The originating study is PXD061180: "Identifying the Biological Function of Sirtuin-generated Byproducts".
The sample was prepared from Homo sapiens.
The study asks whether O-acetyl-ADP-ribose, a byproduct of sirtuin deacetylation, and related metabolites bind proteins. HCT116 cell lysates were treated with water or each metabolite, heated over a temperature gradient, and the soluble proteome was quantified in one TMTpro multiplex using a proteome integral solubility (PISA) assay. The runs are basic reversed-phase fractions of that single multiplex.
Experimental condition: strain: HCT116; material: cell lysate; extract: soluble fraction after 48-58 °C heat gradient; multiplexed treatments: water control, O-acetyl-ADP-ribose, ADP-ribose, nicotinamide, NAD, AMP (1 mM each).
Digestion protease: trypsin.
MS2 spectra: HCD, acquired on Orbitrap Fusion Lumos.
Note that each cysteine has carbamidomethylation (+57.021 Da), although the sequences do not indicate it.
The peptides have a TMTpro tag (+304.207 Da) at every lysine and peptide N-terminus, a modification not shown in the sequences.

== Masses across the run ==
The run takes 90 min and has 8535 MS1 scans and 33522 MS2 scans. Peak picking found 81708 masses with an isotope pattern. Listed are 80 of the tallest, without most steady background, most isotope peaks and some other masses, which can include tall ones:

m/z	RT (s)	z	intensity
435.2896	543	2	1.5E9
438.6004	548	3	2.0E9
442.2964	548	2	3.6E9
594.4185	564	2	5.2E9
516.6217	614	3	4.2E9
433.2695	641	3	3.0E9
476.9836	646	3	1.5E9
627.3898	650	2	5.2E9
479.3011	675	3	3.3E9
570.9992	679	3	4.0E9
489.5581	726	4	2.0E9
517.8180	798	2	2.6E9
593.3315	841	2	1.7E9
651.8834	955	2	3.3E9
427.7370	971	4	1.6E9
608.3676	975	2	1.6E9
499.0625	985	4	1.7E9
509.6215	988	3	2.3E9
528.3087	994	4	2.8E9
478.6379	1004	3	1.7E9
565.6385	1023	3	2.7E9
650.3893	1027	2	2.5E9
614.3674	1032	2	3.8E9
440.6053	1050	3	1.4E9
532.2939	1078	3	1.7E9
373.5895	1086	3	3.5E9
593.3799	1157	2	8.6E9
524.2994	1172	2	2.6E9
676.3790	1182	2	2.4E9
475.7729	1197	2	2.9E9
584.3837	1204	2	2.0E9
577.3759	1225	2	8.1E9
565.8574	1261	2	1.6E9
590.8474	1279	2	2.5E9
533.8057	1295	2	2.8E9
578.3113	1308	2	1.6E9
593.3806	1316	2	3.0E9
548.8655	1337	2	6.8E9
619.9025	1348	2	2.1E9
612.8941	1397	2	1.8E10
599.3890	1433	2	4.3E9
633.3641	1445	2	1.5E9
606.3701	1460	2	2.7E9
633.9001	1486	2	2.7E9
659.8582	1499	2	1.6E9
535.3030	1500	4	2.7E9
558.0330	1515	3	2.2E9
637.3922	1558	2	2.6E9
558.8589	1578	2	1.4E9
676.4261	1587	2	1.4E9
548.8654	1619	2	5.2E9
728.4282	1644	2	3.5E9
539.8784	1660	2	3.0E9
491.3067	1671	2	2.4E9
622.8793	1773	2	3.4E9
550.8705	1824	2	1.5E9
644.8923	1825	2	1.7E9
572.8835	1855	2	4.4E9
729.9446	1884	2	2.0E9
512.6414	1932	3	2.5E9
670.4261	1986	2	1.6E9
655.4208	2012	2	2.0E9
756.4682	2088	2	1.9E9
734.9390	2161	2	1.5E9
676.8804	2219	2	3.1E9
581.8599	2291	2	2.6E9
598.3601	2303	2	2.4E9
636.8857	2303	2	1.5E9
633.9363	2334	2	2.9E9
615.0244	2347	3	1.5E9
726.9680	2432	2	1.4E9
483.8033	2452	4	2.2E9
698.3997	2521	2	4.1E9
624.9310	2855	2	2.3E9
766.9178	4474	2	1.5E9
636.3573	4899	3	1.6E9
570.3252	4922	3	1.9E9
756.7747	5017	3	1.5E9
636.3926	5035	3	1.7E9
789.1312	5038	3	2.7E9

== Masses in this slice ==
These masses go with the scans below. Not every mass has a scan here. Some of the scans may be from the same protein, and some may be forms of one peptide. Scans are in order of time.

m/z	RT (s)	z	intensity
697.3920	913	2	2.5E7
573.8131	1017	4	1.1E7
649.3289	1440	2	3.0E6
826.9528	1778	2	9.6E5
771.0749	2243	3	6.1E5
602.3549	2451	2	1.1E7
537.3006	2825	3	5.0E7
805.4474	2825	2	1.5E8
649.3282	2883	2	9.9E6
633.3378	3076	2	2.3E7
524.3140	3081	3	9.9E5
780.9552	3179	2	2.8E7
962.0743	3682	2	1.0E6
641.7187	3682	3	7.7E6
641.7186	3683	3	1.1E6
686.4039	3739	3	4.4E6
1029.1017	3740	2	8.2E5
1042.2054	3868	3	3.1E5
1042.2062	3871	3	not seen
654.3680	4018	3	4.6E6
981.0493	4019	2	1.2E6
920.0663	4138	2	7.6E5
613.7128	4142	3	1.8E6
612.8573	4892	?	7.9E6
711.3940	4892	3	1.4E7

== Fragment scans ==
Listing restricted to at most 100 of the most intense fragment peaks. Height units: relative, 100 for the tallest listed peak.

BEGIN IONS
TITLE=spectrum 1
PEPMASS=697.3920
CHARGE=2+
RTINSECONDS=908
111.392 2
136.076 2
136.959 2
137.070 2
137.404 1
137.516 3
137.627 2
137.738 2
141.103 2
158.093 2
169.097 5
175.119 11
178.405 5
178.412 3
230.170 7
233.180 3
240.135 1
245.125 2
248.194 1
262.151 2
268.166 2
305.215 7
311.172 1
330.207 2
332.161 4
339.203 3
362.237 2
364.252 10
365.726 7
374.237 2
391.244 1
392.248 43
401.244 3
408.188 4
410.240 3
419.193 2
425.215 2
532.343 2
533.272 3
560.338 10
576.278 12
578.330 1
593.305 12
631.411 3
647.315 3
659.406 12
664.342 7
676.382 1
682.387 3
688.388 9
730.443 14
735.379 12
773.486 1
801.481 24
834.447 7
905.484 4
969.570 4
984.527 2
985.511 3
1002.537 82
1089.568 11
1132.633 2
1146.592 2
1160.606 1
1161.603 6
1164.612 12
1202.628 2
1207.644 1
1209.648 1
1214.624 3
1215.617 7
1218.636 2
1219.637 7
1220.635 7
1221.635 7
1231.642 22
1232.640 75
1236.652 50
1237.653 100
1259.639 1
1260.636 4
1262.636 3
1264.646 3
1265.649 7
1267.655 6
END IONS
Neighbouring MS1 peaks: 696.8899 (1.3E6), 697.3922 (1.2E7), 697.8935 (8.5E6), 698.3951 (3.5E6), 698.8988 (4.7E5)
Shortlist: {"SPAVAAPAYSR": "99%"}
Protein: Heat shock protein beta-1 (HSPB1, P04792)
Ion assignments: 1002.54 y10; 392.25 b1; 801.48 b6; 730.44 b5; 659.41 b4; 576.28 y5-NH3; 593.31 y5; 735.38 y7; 175.12 y1; 560.34 b3; 364.25 a1; 688.39 precursor-H2O++; 834.45 y8; 664.34 y6; 305.22 whole tag; 169.10 int. PA; 408.19 y3-NH3; 905.48 y9; 332.16 int. PAY; 969.57 b8; 631.41 a4; 647.32 y6-NH3; 985.51 y10-NH3; 339.20 int. PAVA; 410.24 int. PAVAA; 262.15 y2; 136.08 immonium Y; 245.13 y2-NH3; 268.17 int. PAV; 532.34 a3; 141.10 int. PA-CO; 419.19 int. PAYS; 984.53 y10-H2O; 425.22 y3; 158.09 y1-NH3; 1132.63 b9; 311.17 int. AAPA; 773.49 a6; 240.14 int. AAP

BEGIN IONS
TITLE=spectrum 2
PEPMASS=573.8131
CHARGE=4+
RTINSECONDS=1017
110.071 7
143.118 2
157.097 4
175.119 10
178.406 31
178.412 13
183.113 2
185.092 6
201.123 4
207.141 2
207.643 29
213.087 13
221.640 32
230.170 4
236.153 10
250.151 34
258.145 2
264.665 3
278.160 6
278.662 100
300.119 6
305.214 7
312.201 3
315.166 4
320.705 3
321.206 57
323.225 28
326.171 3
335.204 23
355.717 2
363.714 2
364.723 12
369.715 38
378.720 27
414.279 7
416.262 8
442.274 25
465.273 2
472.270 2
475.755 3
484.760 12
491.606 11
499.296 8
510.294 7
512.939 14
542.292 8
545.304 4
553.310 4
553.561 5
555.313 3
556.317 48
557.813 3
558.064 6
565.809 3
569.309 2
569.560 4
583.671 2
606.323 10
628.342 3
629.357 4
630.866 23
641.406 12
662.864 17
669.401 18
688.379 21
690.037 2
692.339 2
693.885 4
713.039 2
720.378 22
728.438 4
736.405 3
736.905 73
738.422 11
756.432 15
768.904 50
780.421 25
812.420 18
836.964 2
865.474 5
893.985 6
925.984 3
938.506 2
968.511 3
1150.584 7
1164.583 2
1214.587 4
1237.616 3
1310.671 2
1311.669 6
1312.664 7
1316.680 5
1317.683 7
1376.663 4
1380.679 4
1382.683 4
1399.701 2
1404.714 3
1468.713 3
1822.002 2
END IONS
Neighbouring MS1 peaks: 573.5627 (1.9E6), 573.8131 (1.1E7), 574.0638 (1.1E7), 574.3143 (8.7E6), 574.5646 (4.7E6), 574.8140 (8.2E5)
Shortlist: {"RLDTMAETNSISLNGPLR": "60%"}
Protein: Sperm-associated antigen 5 (SPAG5, Q96R06), if the peptide is right
Ion assignments: 278.66 y5++; 768.90 b11++; 556.32 y5; 369.72 y7-H2O++; 221.64 y4++; 378.72 y7++; 442.27 y4; 335.20 y6++; 812.42 b12++; 669.40 y6; 756.43 y7; 738.42 y7-H2O; 175.12 y1; 305.21 whole tag; 315.17 int. NSI; 569.56 precursor-NH3++++; 925.98 b14++; 569.31 precursor-H2O++++

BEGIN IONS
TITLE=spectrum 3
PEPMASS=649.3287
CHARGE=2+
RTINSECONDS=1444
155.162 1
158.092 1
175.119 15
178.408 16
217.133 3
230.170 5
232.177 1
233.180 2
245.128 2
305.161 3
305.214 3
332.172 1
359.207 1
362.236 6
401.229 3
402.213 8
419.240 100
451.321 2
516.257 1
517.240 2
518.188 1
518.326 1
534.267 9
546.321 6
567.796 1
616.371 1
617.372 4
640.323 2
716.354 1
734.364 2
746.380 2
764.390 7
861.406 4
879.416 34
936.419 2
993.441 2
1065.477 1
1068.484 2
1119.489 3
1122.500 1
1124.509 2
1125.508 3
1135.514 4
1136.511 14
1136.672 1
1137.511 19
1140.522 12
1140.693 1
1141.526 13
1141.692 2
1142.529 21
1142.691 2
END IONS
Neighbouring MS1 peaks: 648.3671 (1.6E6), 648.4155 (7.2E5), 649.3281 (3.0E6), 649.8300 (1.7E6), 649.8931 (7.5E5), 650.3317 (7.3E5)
Shortlist: {"GPSW(+31.99)DPFR": "90%"}
Protein: Heat shock protein beta-1 (HSPB1, P04792)
Ion assignments: 419.24 y3; 879.42 b5; 175.12 y1; 534.27 y4; 402.21 y3-NH3; 764.39 b4; 546.32 b3; 362.24 b1; 861.41 b5-H2O; 305.21 whole tag; 305.16 y2-NH3; 401.23 y3-H2O; 217.13 int. PF-CO; 936.42 y7; 640.32 precursor-H2O++; 245.13 int. PF; 746.38 b4-H2O; 517.24 y4-NH3; 158.09 y1-NH3; 518.33 a3; 518.19 int. PSW(+31.99)D; 516.26 y4-H2O

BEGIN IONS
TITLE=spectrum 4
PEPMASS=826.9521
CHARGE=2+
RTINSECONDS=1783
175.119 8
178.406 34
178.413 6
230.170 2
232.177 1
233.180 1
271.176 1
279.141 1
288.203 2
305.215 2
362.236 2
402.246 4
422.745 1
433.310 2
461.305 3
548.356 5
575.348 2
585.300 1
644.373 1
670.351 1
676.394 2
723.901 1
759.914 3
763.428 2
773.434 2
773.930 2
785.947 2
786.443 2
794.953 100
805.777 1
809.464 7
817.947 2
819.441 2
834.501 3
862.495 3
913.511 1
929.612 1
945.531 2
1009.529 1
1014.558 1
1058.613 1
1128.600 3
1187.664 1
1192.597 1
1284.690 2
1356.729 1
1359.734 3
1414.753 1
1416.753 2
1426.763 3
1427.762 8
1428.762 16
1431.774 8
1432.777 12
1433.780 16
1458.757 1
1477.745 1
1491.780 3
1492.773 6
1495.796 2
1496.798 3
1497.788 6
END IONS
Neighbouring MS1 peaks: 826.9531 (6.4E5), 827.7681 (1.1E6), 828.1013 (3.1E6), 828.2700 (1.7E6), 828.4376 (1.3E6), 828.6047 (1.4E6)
Shortlist: {"GVNTSVM(+15.99)LENLR": "90%"}
Protein: Sperm-associated antigen 5 (SPAG5, Q96R06)
Ion assignments: 794.95 precursor-CH4SO++; 175.12 y1; 402.25 y3; 834.50 a6; 1128.60 y10-CH4SO; 862.50 b6; 461.31 b2; 362.24 b1; 288.20 y2; 763.43 b5; 676.39 b4; 433.31 a2; 575.35 b3; 305.22 whole tag; 945.53 b7-CH4SO; 817.95 precursor-H2O++; 1187.66 b9-CH4SO; 1014.56 y9-CH4SO; 271.18 y2-NH3; 644.37 y5; 913.51 y8-CH4SO; 1192.60 y10; 1009.53 b7; 1058.61 b8-CH4SO

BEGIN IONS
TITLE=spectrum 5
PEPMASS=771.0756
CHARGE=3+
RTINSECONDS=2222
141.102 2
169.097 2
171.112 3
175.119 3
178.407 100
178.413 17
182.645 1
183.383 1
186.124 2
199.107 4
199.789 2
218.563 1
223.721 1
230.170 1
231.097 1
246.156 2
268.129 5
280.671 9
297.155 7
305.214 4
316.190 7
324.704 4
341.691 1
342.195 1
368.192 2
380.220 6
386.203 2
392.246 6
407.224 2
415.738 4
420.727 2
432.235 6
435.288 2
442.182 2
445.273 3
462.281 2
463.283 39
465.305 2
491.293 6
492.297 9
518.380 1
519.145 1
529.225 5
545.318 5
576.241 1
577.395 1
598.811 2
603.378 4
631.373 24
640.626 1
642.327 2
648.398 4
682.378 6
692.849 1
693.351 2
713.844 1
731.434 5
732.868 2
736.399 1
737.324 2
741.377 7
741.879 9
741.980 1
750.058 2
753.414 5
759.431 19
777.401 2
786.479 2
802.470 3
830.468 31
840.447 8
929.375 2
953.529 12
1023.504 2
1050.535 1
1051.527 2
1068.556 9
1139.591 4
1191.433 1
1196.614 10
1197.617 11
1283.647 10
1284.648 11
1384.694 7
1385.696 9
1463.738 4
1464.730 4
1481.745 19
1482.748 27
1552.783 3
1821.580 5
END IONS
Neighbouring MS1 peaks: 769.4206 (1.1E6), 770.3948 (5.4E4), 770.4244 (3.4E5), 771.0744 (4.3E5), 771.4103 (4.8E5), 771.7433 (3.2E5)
Shortlist: {"SAPAQAPTSGADLSAHLWAR": "99%"}
Protein: Isoform 2 of 5'-nucleotidase domain-containing protein 2 (NT5DC2, Q9H857-2)
Ion assignments: 463.28 b2; 830.47 b6; 1482.75 y14 isotope; 631.37 b4; 759.43 b5; 1481.75 y14; 953.53 y8; 1197.62 y11 isotope; 1284.65 y12 isotope; 1196.61 y11; 1283.65 y12; 741.88 y14++ isotope; 1068.56 y9; 1385.70 y13 isotope; 840.45 y7; 297.16 int. PAQ; 1384.69 y13; 741.38 y14++; 682.38 y5; 392.25 b1; 432.24 y3; 753.41 y6; 529.23 int. PTSGAD; 545.32 y4; 731.43 a5; 199.11 int. PT; 1464.73 y14-NH3; 1139.59 y10; 1463.74 y14-H2O; 603.38 a4; 305.21 whole tag; 175.12 y1; 171.11 int. PT-CO; 802.47 a6; 445.27 b2-H2O; 1552.78 y15; 642.33 y12++; 1051.53 y9-NH3; 141.10 int. AP-CO; 169.10 int. AP; 368.19 int. APAQ; 420.73 y7++; 598.81 y11++; 246.16 y2; 435.29 a2; 693.35 y13++ isotope; 732.87 y14-NH3++; 692.85 y13++; 341.69 y5++

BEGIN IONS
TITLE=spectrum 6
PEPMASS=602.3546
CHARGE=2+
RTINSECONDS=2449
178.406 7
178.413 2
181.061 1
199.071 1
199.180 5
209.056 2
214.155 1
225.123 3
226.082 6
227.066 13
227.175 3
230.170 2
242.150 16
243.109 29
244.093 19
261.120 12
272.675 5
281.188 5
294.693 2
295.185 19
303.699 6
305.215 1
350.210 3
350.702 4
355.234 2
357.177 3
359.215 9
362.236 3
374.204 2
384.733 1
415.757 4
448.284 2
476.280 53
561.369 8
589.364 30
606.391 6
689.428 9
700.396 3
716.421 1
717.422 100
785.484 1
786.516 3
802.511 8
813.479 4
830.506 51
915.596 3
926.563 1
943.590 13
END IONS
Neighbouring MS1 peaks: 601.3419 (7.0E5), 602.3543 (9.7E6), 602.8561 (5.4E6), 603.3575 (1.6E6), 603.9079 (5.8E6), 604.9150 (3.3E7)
Shortlist: {"GNLQLLQN": "99%"}
Protein: Sorting nexin-6 (SNX6, Q9UNH7)
Ion assignments: 717.42 b4; 476.28 b2; 830.51 b5; 589.36 b3; 243.11 y2-H2O; 244.09 y2-NH3; 242.15 int. LQ; 943.59 b6; 261.12 y2; 689.43 a4; 802.51 a5; 561.37 a3; 199.18 int. LL-CO; 813.48 b5-NH3; 227.18 int. LL; 915.60 a6; 362.24 b1; 357.18 y3-NH3; 700.40 b4-NH3; 374.20 y3; 355.23 int. LQL; 448.28 a2; 214.16 int. LQ-CO; 926.56 b6-NH3; 305.22 whole tag

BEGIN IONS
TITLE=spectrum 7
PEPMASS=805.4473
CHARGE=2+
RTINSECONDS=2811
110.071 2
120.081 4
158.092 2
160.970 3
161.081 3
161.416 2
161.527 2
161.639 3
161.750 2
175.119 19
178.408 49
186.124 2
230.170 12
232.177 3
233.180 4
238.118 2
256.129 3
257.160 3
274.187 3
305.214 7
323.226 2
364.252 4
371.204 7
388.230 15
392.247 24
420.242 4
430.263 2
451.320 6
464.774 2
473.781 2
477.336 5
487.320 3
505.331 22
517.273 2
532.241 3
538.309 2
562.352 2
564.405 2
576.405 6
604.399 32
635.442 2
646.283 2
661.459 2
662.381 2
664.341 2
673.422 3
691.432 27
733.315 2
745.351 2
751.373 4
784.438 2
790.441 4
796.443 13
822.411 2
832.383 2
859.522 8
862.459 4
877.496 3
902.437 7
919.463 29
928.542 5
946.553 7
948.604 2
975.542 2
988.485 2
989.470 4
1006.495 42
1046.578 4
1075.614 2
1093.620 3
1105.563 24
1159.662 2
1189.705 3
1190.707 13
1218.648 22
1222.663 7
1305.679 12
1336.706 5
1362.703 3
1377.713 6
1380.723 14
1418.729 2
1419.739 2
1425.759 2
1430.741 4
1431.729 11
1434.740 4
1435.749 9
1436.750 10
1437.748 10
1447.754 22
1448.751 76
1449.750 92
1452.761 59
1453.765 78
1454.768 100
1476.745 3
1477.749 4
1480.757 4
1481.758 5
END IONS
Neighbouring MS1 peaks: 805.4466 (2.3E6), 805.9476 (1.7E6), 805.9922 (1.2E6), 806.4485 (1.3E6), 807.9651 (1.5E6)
Shortlist: {"SLVSPASFENVR": "99%"}
Protein: Ras-related C3 botulinum toxin substrate 1 (RAC1, P63000) (or a close relative)
Ion assignments: 1006.50 y9; 604.40 b3; 919.46 y8; 691.43 b4; 1105.56 y10; 392.25 b1; 505.33 b2; 1218.65 y11; 175.12 y1; 388.23 y3; 796.44 precursor-H2O++; 859.52 b6; 305.21 whole tag; 946.55 b7; 371.20 y3-NH3; 902.44 y8-NH3; 1222.66 b9; 576.41 a3; 928.54 b7-H2O; 477.34 a2; 1336.71 b10; 120.08 immonium F; 751.37 y6; 364.25 a1; 989.47 y9-NH3; 274.19 y2; 257.16 y2-NH3; 1093.62 b8; 487.32 b2-H2O; 532.24 int. PASFE; 673.42 b4-H2O; 256.13 int. SPA; 822.41 y7; 517.27 y4; 664.34 y5; 158.09 y1-NH3; 646.28 int. PASFEN; 1075.61 b8-H2O; 988.49 y9-H2O; 238.12 int. SPA-H2O

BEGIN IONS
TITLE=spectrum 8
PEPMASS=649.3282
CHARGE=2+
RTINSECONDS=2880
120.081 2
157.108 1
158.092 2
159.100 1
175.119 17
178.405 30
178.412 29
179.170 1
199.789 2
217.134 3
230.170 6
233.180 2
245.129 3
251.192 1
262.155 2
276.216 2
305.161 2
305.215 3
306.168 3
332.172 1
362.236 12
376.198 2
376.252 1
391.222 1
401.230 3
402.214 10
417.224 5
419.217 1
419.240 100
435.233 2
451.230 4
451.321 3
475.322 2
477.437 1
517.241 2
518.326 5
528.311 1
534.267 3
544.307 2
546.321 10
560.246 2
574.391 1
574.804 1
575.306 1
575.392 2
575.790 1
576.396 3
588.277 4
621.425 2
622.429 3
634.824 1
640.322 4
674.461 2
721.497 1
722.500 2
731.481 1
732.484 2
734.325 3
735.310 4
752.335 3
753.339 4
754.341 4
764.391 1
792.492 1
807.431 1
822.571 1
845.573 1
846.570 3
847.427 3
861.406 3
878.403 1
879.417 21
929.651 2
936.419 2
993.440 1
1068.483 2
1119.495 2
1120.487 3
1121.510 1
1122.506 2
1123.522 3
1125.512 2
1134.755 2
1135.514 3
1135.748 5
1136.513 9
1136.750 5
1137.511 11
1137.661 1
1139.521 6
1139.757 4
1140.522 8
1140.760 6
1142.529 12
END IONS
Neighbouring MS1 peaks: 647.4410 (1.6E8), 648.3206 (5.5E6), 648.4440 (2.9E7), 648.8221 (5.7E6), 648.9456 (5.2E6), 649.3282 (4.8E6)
Same precursor as scan 3, but 24 min later. Recurring here: scan 3's b1, b3, b4, b5, y1, y3, y4 and y7.
Shortlist: {"GPSW(+31.99)DPFR": "90%"}
Protein: Heat shock protein beta-1 (HSPB1, P04792)
Ion assignments: 419.24 y3; 879.42 b5; 175.12 y1; 362.24 b1; 402.21 y3-NH3; 546.32 b3; 518.33 a3; 640.32 precursor-H2O++; 735.31 y5-NH3; 305.22 whole tag; 861.41 b5-H2O; 401.23 y3-H2O; 534.27 y4; 245.13 int. PF; 217.13 int. PF-CO; 752.34 y5; 734.33 y5-H2O; 517.24 y4-NH3; 158.09 y1-NH3; 305.16 y2-NH3; 120.08 immonium F; 936.42 y7; 528.31 b3-H2O; 764.39 b4; 157.11 y1-H2O

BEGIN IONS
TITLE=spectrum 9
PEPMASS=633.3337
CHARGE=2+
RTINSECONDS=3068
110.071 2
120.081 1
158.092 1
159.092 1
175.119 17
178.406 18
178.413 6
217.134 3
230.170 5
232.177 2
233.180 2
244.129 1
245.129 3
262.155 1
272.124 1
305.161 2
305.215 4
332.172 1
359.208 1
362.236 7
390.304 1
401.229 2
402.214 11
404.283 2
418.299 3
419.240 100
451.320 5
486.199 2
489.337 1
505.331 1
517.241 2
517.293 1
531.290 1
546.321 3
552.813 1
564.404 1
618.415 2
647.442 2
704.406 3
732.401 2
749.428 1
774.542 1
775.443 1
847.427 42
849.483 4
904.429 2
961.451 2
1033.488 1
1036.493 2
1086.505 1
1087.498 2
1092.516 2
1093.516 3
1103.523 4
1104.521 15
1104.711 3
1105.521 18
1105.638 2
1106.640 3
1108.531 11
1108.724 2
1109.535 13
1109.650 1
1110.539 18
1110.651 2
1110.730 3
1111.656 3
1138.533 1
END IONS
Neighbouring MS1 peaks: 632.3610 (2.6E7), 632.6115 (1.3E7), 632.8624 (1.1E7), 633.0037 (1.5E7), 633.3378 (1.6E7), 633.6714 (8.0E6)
Compared with scan 8, the neutral mass is about 31.99 Da lighter. Shared peaks include that scan's b1, b3, y1 and y3. Shifted by that mass: scan 8's b4 to 732.40, b5 to 847.43, y7 to 904.43.
Shortlist: {"GPSWDPFR": "90%"}
Protein: Heat shock protein beta-1 (HSPB1, P04792)
Ion assignments: 419.24 y3; 847.43 b5; 175.12 y1; 402.21 y3-NH3; 362.24 b1; 305.22 whole tag; 704.41 a4; 217.13 int. PF-CO; 546.32 b3; 245.13 int. PF; 305.16 y2-NH3; 401.23 y3-H2O; 486.20 int. PSWD; 904.43 y7; 732.40 b4; 517.24 y4-NH3; 158.09 y1-NH3; 159.09 immonium W; 120.08 immonium F

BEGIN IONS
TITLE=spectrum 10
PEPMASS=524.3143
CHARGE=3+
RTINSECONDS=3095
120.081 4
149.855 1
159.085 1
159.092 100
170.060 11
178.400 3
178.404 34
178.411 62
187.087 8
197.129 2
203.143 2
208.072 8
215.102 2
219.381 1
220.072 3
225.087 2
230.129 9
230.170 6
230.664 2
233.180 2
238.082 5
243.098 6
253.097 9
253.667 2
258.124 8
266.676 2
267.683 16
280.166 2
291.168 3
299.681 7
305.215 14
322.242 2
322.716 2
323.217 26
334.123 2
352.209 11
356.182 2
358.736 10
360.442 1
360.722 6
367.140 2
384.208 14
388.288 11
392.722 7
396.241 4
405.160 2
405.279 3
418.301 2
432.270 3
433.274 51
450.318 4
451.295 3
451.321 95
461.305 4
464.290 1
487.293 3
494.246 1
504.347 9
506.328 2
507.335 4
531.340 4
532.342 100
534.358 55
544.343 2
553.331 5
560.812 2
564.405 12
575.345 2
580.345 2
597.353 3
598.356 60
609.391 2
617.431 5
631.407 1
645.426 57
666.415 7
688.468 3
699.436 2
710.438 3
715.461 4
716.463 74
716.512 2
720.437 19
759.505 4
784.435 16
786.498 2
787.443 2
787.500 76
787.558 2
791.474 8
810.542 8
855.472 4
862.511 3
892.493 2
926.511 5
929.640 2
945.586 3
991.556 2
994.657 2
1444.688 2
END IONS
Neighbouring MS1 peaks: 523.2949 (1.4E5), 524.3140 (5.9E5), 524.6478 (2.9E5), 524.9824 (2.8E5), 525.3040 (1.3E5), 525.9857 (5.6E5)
Shortlist: {"QVLAAWM(+15.99)K": "99%"}
Protein: Isoform 2 of 5'-nucleotidase domain-containing protein 2 (NT5DC2, Q9H857-2) (or a close relative)
Ion assignments: 159.09 immonium W; 532.34 b2; 451.32 y1; 787.50 b5; 716.46 b4; 598.36 y2; 645.43 b3; 534.36 y2-CH4SO; 433.27 b1; 720.44 y3-CH4SO; 267.68 y2-CH4SO++; 784.44 y3; 305.22 whole tag; 384.21 y3-NH3++; 504.35 a2; 230.13 int. AW-CO; 258.12 int. AW; 791.47 y4-CH4SO; 392.72 y3++; 299.68 y2++; 360.72 y3-CH4SO++; 926.51 y5; 617.43 a3; 759.51 a5; 855.47 y4; 688.47 a4; 862.51 y5-CH4SO; 405.28 a1; 291.17 y2-NH3++; 699.44 b4-NH3; 405.16 int. AWM(+15.99); 580.35 y2-H2O; 334.12 int. WM(+15.99)

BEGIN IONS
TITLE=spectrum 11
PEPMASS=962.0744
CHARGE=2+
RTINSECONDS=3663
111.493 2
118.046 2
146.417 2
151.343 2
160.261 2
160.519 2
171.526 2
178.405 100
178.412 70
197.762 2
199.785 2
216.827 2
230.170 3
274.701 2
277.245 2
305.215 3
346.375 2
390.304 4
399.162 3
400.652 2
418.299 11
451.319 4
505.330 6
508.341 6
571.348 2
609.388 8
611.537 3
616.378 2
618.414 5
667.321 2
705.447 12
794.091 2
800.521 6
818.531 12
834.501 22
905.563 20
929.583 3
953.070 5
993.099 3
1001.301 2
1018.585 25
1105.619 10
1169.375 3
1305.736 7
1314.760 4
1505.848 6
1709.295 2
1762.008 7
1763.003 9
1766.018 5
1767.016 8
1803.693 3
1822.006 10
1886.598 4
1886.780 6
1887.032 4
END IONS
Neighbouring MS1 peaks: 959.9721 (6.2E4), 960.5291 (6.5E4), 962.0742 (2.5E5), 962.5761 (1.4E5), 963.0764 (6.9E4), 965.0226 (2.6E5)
Shortlist: {"LSLSLSPSPQTGK": "99%"}
Protein: Sperm-associated antigen 5 (SPAG5, Q96R06)
Ion assignments: 1018.59 y7; 834.50 y5; 905.56 b6; 705.45 b4; 818.53 b5; 418.30 b1; 1105.62 y8; 609.39 y3; 1305.74 y10; 505.33 b2; 1505.85 y12; 800.52 b5-H2O; 508.34 y2; 618.41 b3; 953.07 precursor-H2O++; 451.32 y1; 390.30 a1; 1314.76 b10; 305.22 whole tag

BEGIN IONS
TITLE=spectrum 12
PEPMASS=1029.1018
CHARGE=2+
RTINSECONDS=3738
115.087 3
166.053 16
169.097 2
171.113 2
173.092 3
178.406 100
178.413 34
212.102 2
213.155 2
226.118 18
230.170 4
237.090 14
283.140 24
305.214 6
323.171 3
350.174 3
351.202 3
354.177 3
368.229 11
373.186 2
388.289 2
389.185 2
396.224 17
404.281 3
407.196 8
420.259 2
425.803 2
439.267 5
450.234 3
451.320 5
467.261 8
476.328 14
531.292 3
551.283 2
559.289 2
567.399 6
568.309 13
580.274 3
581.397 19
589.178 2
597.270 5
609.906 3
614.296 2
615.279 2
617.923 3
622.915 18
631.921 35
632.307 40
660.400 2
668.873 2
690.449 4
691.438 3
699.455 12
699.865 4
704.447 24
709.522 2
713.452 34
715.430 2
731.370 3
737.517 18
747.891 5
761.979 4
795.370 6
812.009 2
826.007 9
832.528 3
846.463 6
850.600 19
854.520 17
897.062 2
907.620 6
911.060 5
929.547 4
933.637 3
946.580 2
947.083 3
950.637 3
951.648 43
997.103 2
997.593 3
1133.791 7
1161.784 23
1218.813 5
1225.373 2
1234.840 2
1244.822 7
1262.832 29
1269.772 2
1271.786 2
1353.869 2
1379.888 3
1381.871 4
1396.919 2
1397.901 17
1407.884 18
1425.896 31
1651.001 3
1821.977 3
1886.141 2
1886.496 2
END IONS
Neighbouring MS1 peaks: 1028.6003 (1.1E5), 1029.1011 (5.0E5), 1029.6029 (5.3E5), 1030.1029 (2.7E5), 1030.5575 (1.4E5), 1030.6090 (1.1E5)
Shortlist: {"KLTPITYPQGLAM(+15.99)": "99%"}
Protein: Ras-related C3 botulinum toxin substrate 1 (RAC1, P63000)
Ion assignments: 951.65 b3; 632.31 y6; 631.92 b6++; 713.45 b7++; 1425.90 b7; 1262.83 b6; 283.14 int. PQG; 704.45 b7-H2O++; 1161.78 b5; 850.60 b2; 737.52 b1; 1407.88 b7-H2O; 226.12 int. PQ; 622.92 b6-H2O++; 396.22 int. PQGL; 1397.90 a7; 854.52 b10++; 166.05 y1; 237.09 y2; 568.31 y6-CH4SO; 826.01 b9++; 467.26 int. PQGLA; 407.20 y4; 1244.82 b6-H2O; 1133.79 a5; 305.21 whole tag; 795.37 y7; 911.06 b11++; 761.98 b8++; 947.08 b12++ isotope; 1651.00 b9; 173.09 y2-CH4SO; 933.64 b3-H2O; 731.37 y7-CH4SO; 350.17 y3; 171.11 int. GL; 709.52 a1; 946.58 b12++; 1234.84 a6; 997.10 precursor-CH4SO++; 615.28 y6-NH3; 389.19 y4-H2O

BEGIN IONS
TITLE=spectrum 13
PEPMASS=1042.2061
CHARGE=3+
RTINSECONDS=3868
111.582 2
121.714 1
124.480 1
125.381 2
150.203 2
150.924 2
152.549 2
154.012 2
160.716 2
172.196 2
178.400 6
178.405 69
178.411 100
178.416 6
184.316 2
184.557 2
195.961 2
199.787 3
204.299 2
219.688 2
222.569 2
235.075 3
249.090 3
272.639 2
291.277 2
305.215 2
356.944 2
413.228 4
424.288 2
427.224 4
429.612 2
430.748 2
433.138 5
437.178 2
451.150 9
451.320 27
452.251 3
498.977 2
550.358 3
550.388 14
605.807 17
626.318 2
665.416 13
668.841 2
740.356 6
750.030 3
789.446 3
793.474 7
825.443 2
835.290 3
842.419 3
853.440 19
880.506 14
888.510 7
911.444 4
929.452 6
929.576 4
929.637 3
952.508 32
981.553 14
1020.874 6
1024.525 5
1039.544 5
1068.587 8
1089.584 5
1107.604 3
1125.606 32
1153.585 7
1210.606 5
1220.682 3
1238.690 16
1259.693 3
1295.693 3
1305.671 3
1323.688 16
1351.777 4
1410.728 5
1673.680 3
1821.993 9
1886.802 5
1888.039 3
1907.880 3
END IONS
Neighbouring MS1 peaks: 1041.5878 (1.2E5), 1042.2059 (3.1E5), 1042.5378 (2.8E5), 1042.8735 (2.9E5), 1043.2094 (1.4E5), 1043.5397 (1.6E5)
Shortlist: {"M(+15.99)SSNIVSNGISM(+15.99)TDILGSTSQDVK": "99%"}
Protein: Homeobox protein SIX4 (SIX4, Q9UIU6)
Ion assignments: 1125.61 y8; 952.51 b6; 451.32 y1; 853.44 b5; 1238.69 y9; 1323.69 b10; 981.55 y6; 550.39 y2; 880.51 y5; 665.42 y3; 451.15 int. SM(+15.99)TD; 1068.59 y7; 888.51 b6-CH4SO; 1153.59 b8; 793.47 y4; 1020.87 precursor-CH4SO+++; 740.36 b4; 1039.54 b7; 1210.61 b9; 1089.58 b8-CH4SO; 1410.73 b11; 1351.78 y10; 789.45 b5-CH4SO; 1259.69 b10-CH4SO; 452.25 b1; 1305.67 b10-H2O; 1220.68 y9-H2O; 1295.69 a10; 235.08 int. SM(+15.99); 1107.60 y8-H2O; 249.09 int. M(+15.99)T; 626.32 b3; 825.44 a5; 305.22 whole tag

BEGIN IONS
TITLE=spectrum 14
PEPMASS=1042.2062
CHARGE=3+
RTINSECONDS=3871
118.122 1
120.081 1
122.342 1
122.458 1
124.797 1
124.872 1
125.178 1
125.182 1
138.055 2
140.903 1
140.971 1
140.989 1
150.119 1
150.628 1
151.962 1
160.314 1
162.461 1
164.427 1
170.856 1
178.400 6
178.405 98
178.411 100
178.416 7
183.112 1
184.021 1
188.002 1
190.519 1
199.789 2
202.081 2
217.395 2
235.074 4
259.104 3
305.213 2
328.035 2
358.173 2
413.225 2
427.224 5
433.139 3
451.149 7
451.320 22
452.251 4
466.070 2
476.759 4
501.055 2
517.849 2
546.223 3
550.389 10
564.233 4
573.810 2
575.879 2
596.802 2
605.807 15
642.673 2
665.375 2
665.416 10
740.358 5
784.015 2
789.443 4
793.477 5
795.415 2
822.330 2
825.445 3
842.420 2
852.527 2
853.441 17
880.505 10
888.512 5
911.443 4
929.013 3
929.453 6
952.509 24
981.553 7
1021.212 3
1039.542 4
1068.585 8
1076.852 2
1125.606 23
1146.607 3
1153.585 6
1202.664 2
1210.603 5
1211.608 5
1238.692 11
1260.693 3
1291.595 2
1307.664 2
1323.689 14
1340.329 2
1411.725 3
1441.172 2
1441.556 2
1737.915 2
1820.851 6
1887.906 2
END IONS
The same precursor as scan 13 and at about the same time. The peaks in common include that scan's y2, y3, y4, y5, y6, y7, y8 and y9.
Shortlist: {"M(+15.99)SSNIVSNGISM(+15.99)TDILGSTSQDVK": "99%"}
Protein: Homeobox protein SIX4 (SIX4, Q9UIU6)
Ion assignments: 952.51 b6; 1125.61 y8; 451.32 y1; 853.44 b5; 1323.69 b10; 1238.69 y9; 880.51 y5; 550.39 y2; 665.42 y3; 1068.59 y7; 451.15 int. SM(+15.99)TD; 981.55 y6; 1153.59 b8; 793.48 y4; 740.36 b4; 1211.61 b9 isotope; 888.51 b6-CH4SO; 1210.60 b9; 789.44 b5-CH4SO; 452.25 b1; 1039.54 b7; 1146.61 b9-CH4SO; 825.45 a5; 259.10 int. SNG; 1737.92 y14-CH4SO; 305.21 whole tag; 358.17 int. VSNG

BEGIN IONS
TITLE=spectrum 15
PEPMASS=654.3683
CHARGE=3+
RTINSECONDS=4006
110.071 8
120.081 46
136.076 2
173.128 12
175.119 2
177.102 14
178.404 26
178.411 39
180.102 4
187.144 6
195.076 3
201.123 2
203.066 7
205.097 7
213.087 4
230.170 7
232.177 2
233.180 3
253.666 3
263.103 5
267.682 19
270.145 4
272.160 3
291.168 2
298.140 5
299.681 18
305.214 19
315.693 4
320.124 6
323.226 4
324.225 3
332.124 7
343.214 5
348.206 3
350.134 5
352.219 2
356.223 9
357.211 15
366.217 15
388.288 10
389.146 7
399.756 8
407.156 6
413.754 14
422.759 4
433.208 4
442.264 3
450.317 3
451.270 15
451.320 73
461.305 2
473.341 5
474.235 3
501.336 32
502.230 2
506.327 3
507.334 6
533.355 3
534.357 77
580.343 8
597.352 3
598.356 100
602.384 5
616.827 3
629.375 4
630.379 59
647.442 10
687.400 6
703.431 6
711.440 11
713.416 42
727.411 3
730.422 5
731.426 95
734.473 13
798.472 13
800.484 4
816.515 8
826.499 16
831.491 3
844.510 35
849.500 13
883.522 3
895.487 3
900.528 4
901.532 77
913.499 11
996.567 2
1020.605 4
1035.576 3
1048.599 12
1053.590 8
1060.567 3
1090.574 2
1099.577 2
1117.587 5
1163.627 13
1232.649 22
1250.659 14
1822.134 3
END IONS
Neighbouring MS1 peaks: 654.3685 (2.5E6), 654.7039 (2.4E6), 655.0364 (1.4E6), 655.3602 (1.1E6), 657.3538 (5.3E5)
Shortlist: {"PVETIGFDSIM(+15.99)K": "99%"}
Protein: Tubulin-specific chaperone E (TBCE, Q15813)
Ion assignments: 598.36 y2; 731.43 b4; 901.53 b6; 534.36 y2-CH4SO; 451.32 y1; 630.38 b3; 120.08 immonium F; 713.42 b4-H2O; 844.51 b5; 501.34 b2; 1232.65 b9-H2O; 305.21 whole tag; 267.68 y2-CH4SO++; 299.68 y2++; 826.50 b5-H2O; 177.10 int. GF-CO; 1250.66 b9; 798.47 y4; 734.47 y4-CH4SO; 849.50 y5-CH4SO; 1163.63 b8; 173.13 int. SI-CO; 1048.60 b7; 913.50 y5; 711.44 y3; 647.44 y3-CH4SO; 356.22 y3++; 816.52 a5; 580.34 y2-H2O; 1053.59 y7-CH4SO; 332.12 int. FDS-H2O; 203.07 int. DS; 205.10 int. GF; 320.12 int. GFD; 407.16 int. GFDS; 703.43 a4; 473.34 a2; 1117.59 y7; 263.10 int. FD; 350.13 int. FDS; 602.38 a3; 1020.61 a7; 433.21 int. IGFD; 324.23 y3-CH4SO++; 895.49 y5-H2O; 883.52 b6-H2O; 1060.57 y6; 272.16 int. TIG; 201.12 int. SI; 291.17 y2-NH3++; 1099.58 y7-H2O; 996.57 y6-CH4SO

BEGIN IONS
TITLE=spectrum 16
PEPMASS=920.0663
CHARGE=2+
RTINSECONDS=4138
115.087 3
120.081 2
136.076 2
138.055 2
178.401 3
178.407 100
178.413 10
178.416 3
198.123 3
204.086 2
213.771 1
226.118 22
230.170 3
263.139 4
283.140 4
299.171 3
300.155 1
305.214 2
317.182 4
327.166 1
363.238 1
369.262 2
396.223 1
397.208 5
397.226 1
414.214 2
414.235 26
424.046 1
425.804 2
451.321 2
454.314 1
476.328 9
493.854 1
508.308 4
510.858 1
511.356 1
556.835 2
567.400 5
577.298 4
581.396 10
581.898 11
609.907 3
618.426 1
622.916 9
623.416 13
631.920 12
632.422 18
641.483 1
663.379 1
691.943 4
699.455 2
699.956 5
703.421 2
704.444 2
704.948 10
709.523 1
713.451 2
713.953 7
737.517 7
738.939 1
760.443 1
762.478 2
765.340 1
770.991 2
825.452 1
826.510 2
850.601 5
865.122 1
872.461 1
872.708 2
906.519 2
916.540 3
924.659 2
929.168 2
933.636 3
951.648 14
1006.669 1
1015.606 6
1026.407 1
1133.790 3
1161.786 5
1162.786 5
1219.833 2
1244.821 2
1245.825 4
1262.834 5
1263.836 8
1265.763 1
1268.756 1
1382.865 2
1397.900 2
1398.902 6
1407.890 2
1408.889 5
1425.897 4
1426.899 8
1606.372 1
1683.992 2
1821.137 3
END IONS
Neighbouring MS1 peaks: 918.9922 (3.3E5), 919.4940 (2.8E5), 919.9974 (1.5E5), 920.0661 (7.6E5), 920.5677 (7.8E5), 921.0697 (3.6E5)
Relative to scan 12, this peptide measures about 218.07 Da lighter. Recurring here: scan 12's b1, b2, b3, b5, b6, b6++, b7 and b7++. Moved by the same mass: scan 12's y6 to 414.24 (y4 here), y7 to 577.30 (y5 here).
Shortlist: {"KLTPITYPQGL": "99%"}
Protein: Ras-related C3 botulinum toxin substrate 1 (RAC1, P63000)
Ion assignments: 414.24 y4; 632.42 b6++ isotope; 951.65 b3; 623.42 b6-H2O++ isotope; 631.92 b6++; 581.90 b5++ isotope; 581.40 b5++; 622.92 b6-H2O++; 1263.84 b6 isotope; 737.52 b1; 397.21 y4-NH3; 1162.79 b5 isotope; 1262.83 b6; 850.60 b2; 1161.79 b5; 1425.90 b7; 577.30 y5; 283.14 int. PQG; 317.18 y3; 1133.79 a5; 933.64 b3-H2O; 299.17 y3-H2O; 305.21 whole tag; 704.44 b7-H2O++; 713.45 b7++; 1397.90 a7; 1407.89 b7-H2O; 136.08 immonium Y; 1244.82 b6-H2O; 709.52 a1; 396.22 y4-H2O; 300.16 y3-NH3

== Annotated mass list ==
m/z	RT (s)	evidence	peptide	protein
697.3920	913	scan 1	SPAVAAPAYSR	HSPB1
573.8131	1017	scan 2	RLDTMAETNSISLNGPLR (uncertain)	SPAG5, if the peptide is right
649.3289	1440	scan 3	GPSW(+31.99)DPFR	HSPB1
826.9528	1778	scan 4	GVNTSVM(+15.99)LENLR	SPAG5
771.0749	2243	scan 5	SAPAQAPTSGADLSAHLWAR	NT5DC2
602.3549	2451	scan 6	GNLQLLQN	SNX6
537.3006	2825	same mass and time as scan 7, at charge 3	SLVSPASFENVR	RAC1 (or a close relative)
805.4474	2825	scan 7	SLVSPASFENVR	RAC1 (or a close relative)
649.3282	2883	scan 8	GPSW(+31.99)DPFR	HSPB1
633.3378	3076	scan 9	GPSWDPFR	HSPB1
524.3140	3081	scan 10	QVLAAWM(+15.99)K	NT5DC2 (or a close relative)
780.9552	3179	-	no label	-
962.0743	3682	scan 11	LSLSLSPSPQTGK	SPAG5
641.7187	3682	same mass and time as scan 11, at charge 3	LSLSLSPSPQTGK	SPAG5
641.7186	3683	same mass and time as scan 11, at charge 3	LSLSLSPSPQTGK	SPAG5
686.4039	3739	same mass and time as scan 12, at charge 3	KLTPITYPQGLAM(+15.99)	RAC1
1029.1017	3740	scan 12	KLTPITYPQGLAM(+15.99)	RAC1
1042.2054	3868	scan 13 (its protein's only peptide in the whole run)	M(+15.99)SSNIVSNGISM(+15.99)TDILGSTSQDVK	SIX4 (rests on one peptide)
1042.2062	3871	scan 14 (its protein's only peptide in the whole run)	M(+15.99)SSNIVSNGISM(+15.99)TDILGSTSQDVK	SIX4 (rests on one peptide)
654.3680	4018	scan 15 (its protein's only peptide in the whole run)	PVETIGFDSIM(+15.99)K	TBCE (rests on one peptide)
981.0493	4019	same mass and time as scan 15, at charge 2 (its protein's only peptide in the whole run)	PVETIGFDSIM(+15.99)K	TBCE (rests on one peptide)
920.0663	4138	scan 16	KLTPITYPQGL	RAC1
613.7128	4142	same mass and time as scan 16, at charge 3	KLTPITYPQGL	RAC1
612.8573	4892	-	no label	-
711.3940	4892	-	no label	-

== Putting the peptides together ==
- Scans 1, 3, 8 and 9: 2 peptides of Heat shock protein beta-1 (HSPB1, P04792). These scans cover residues 13-20 and 65-75 of its 205 residues.
- Scans 4 and 11: 2 peptides of Sperm-associated antigen 5 (SPAG5, Q96R06). These scans cover residues 7-19 and 349-360 of its 1193 residues. Scan 2 may belong here too.
- Scans 5 and 10: 2 peptides of Isoform 2 of 5'-nucleotidase domain-containing protein 2 (NT5DC2, Q9H857-2). These scans cover residues 49-68 and 458-465 of its 557 residues. 1 of the peptides could also come from a close relative.
- Scans 7, 12 and 16: 3 peptides of Ras-related C3 botulinum toxin substrate 1 (RAC1, P63000). These scans cover residues 83-94 and 133-145 of its 192 residues. 1 of the peptides could also come from a close relative.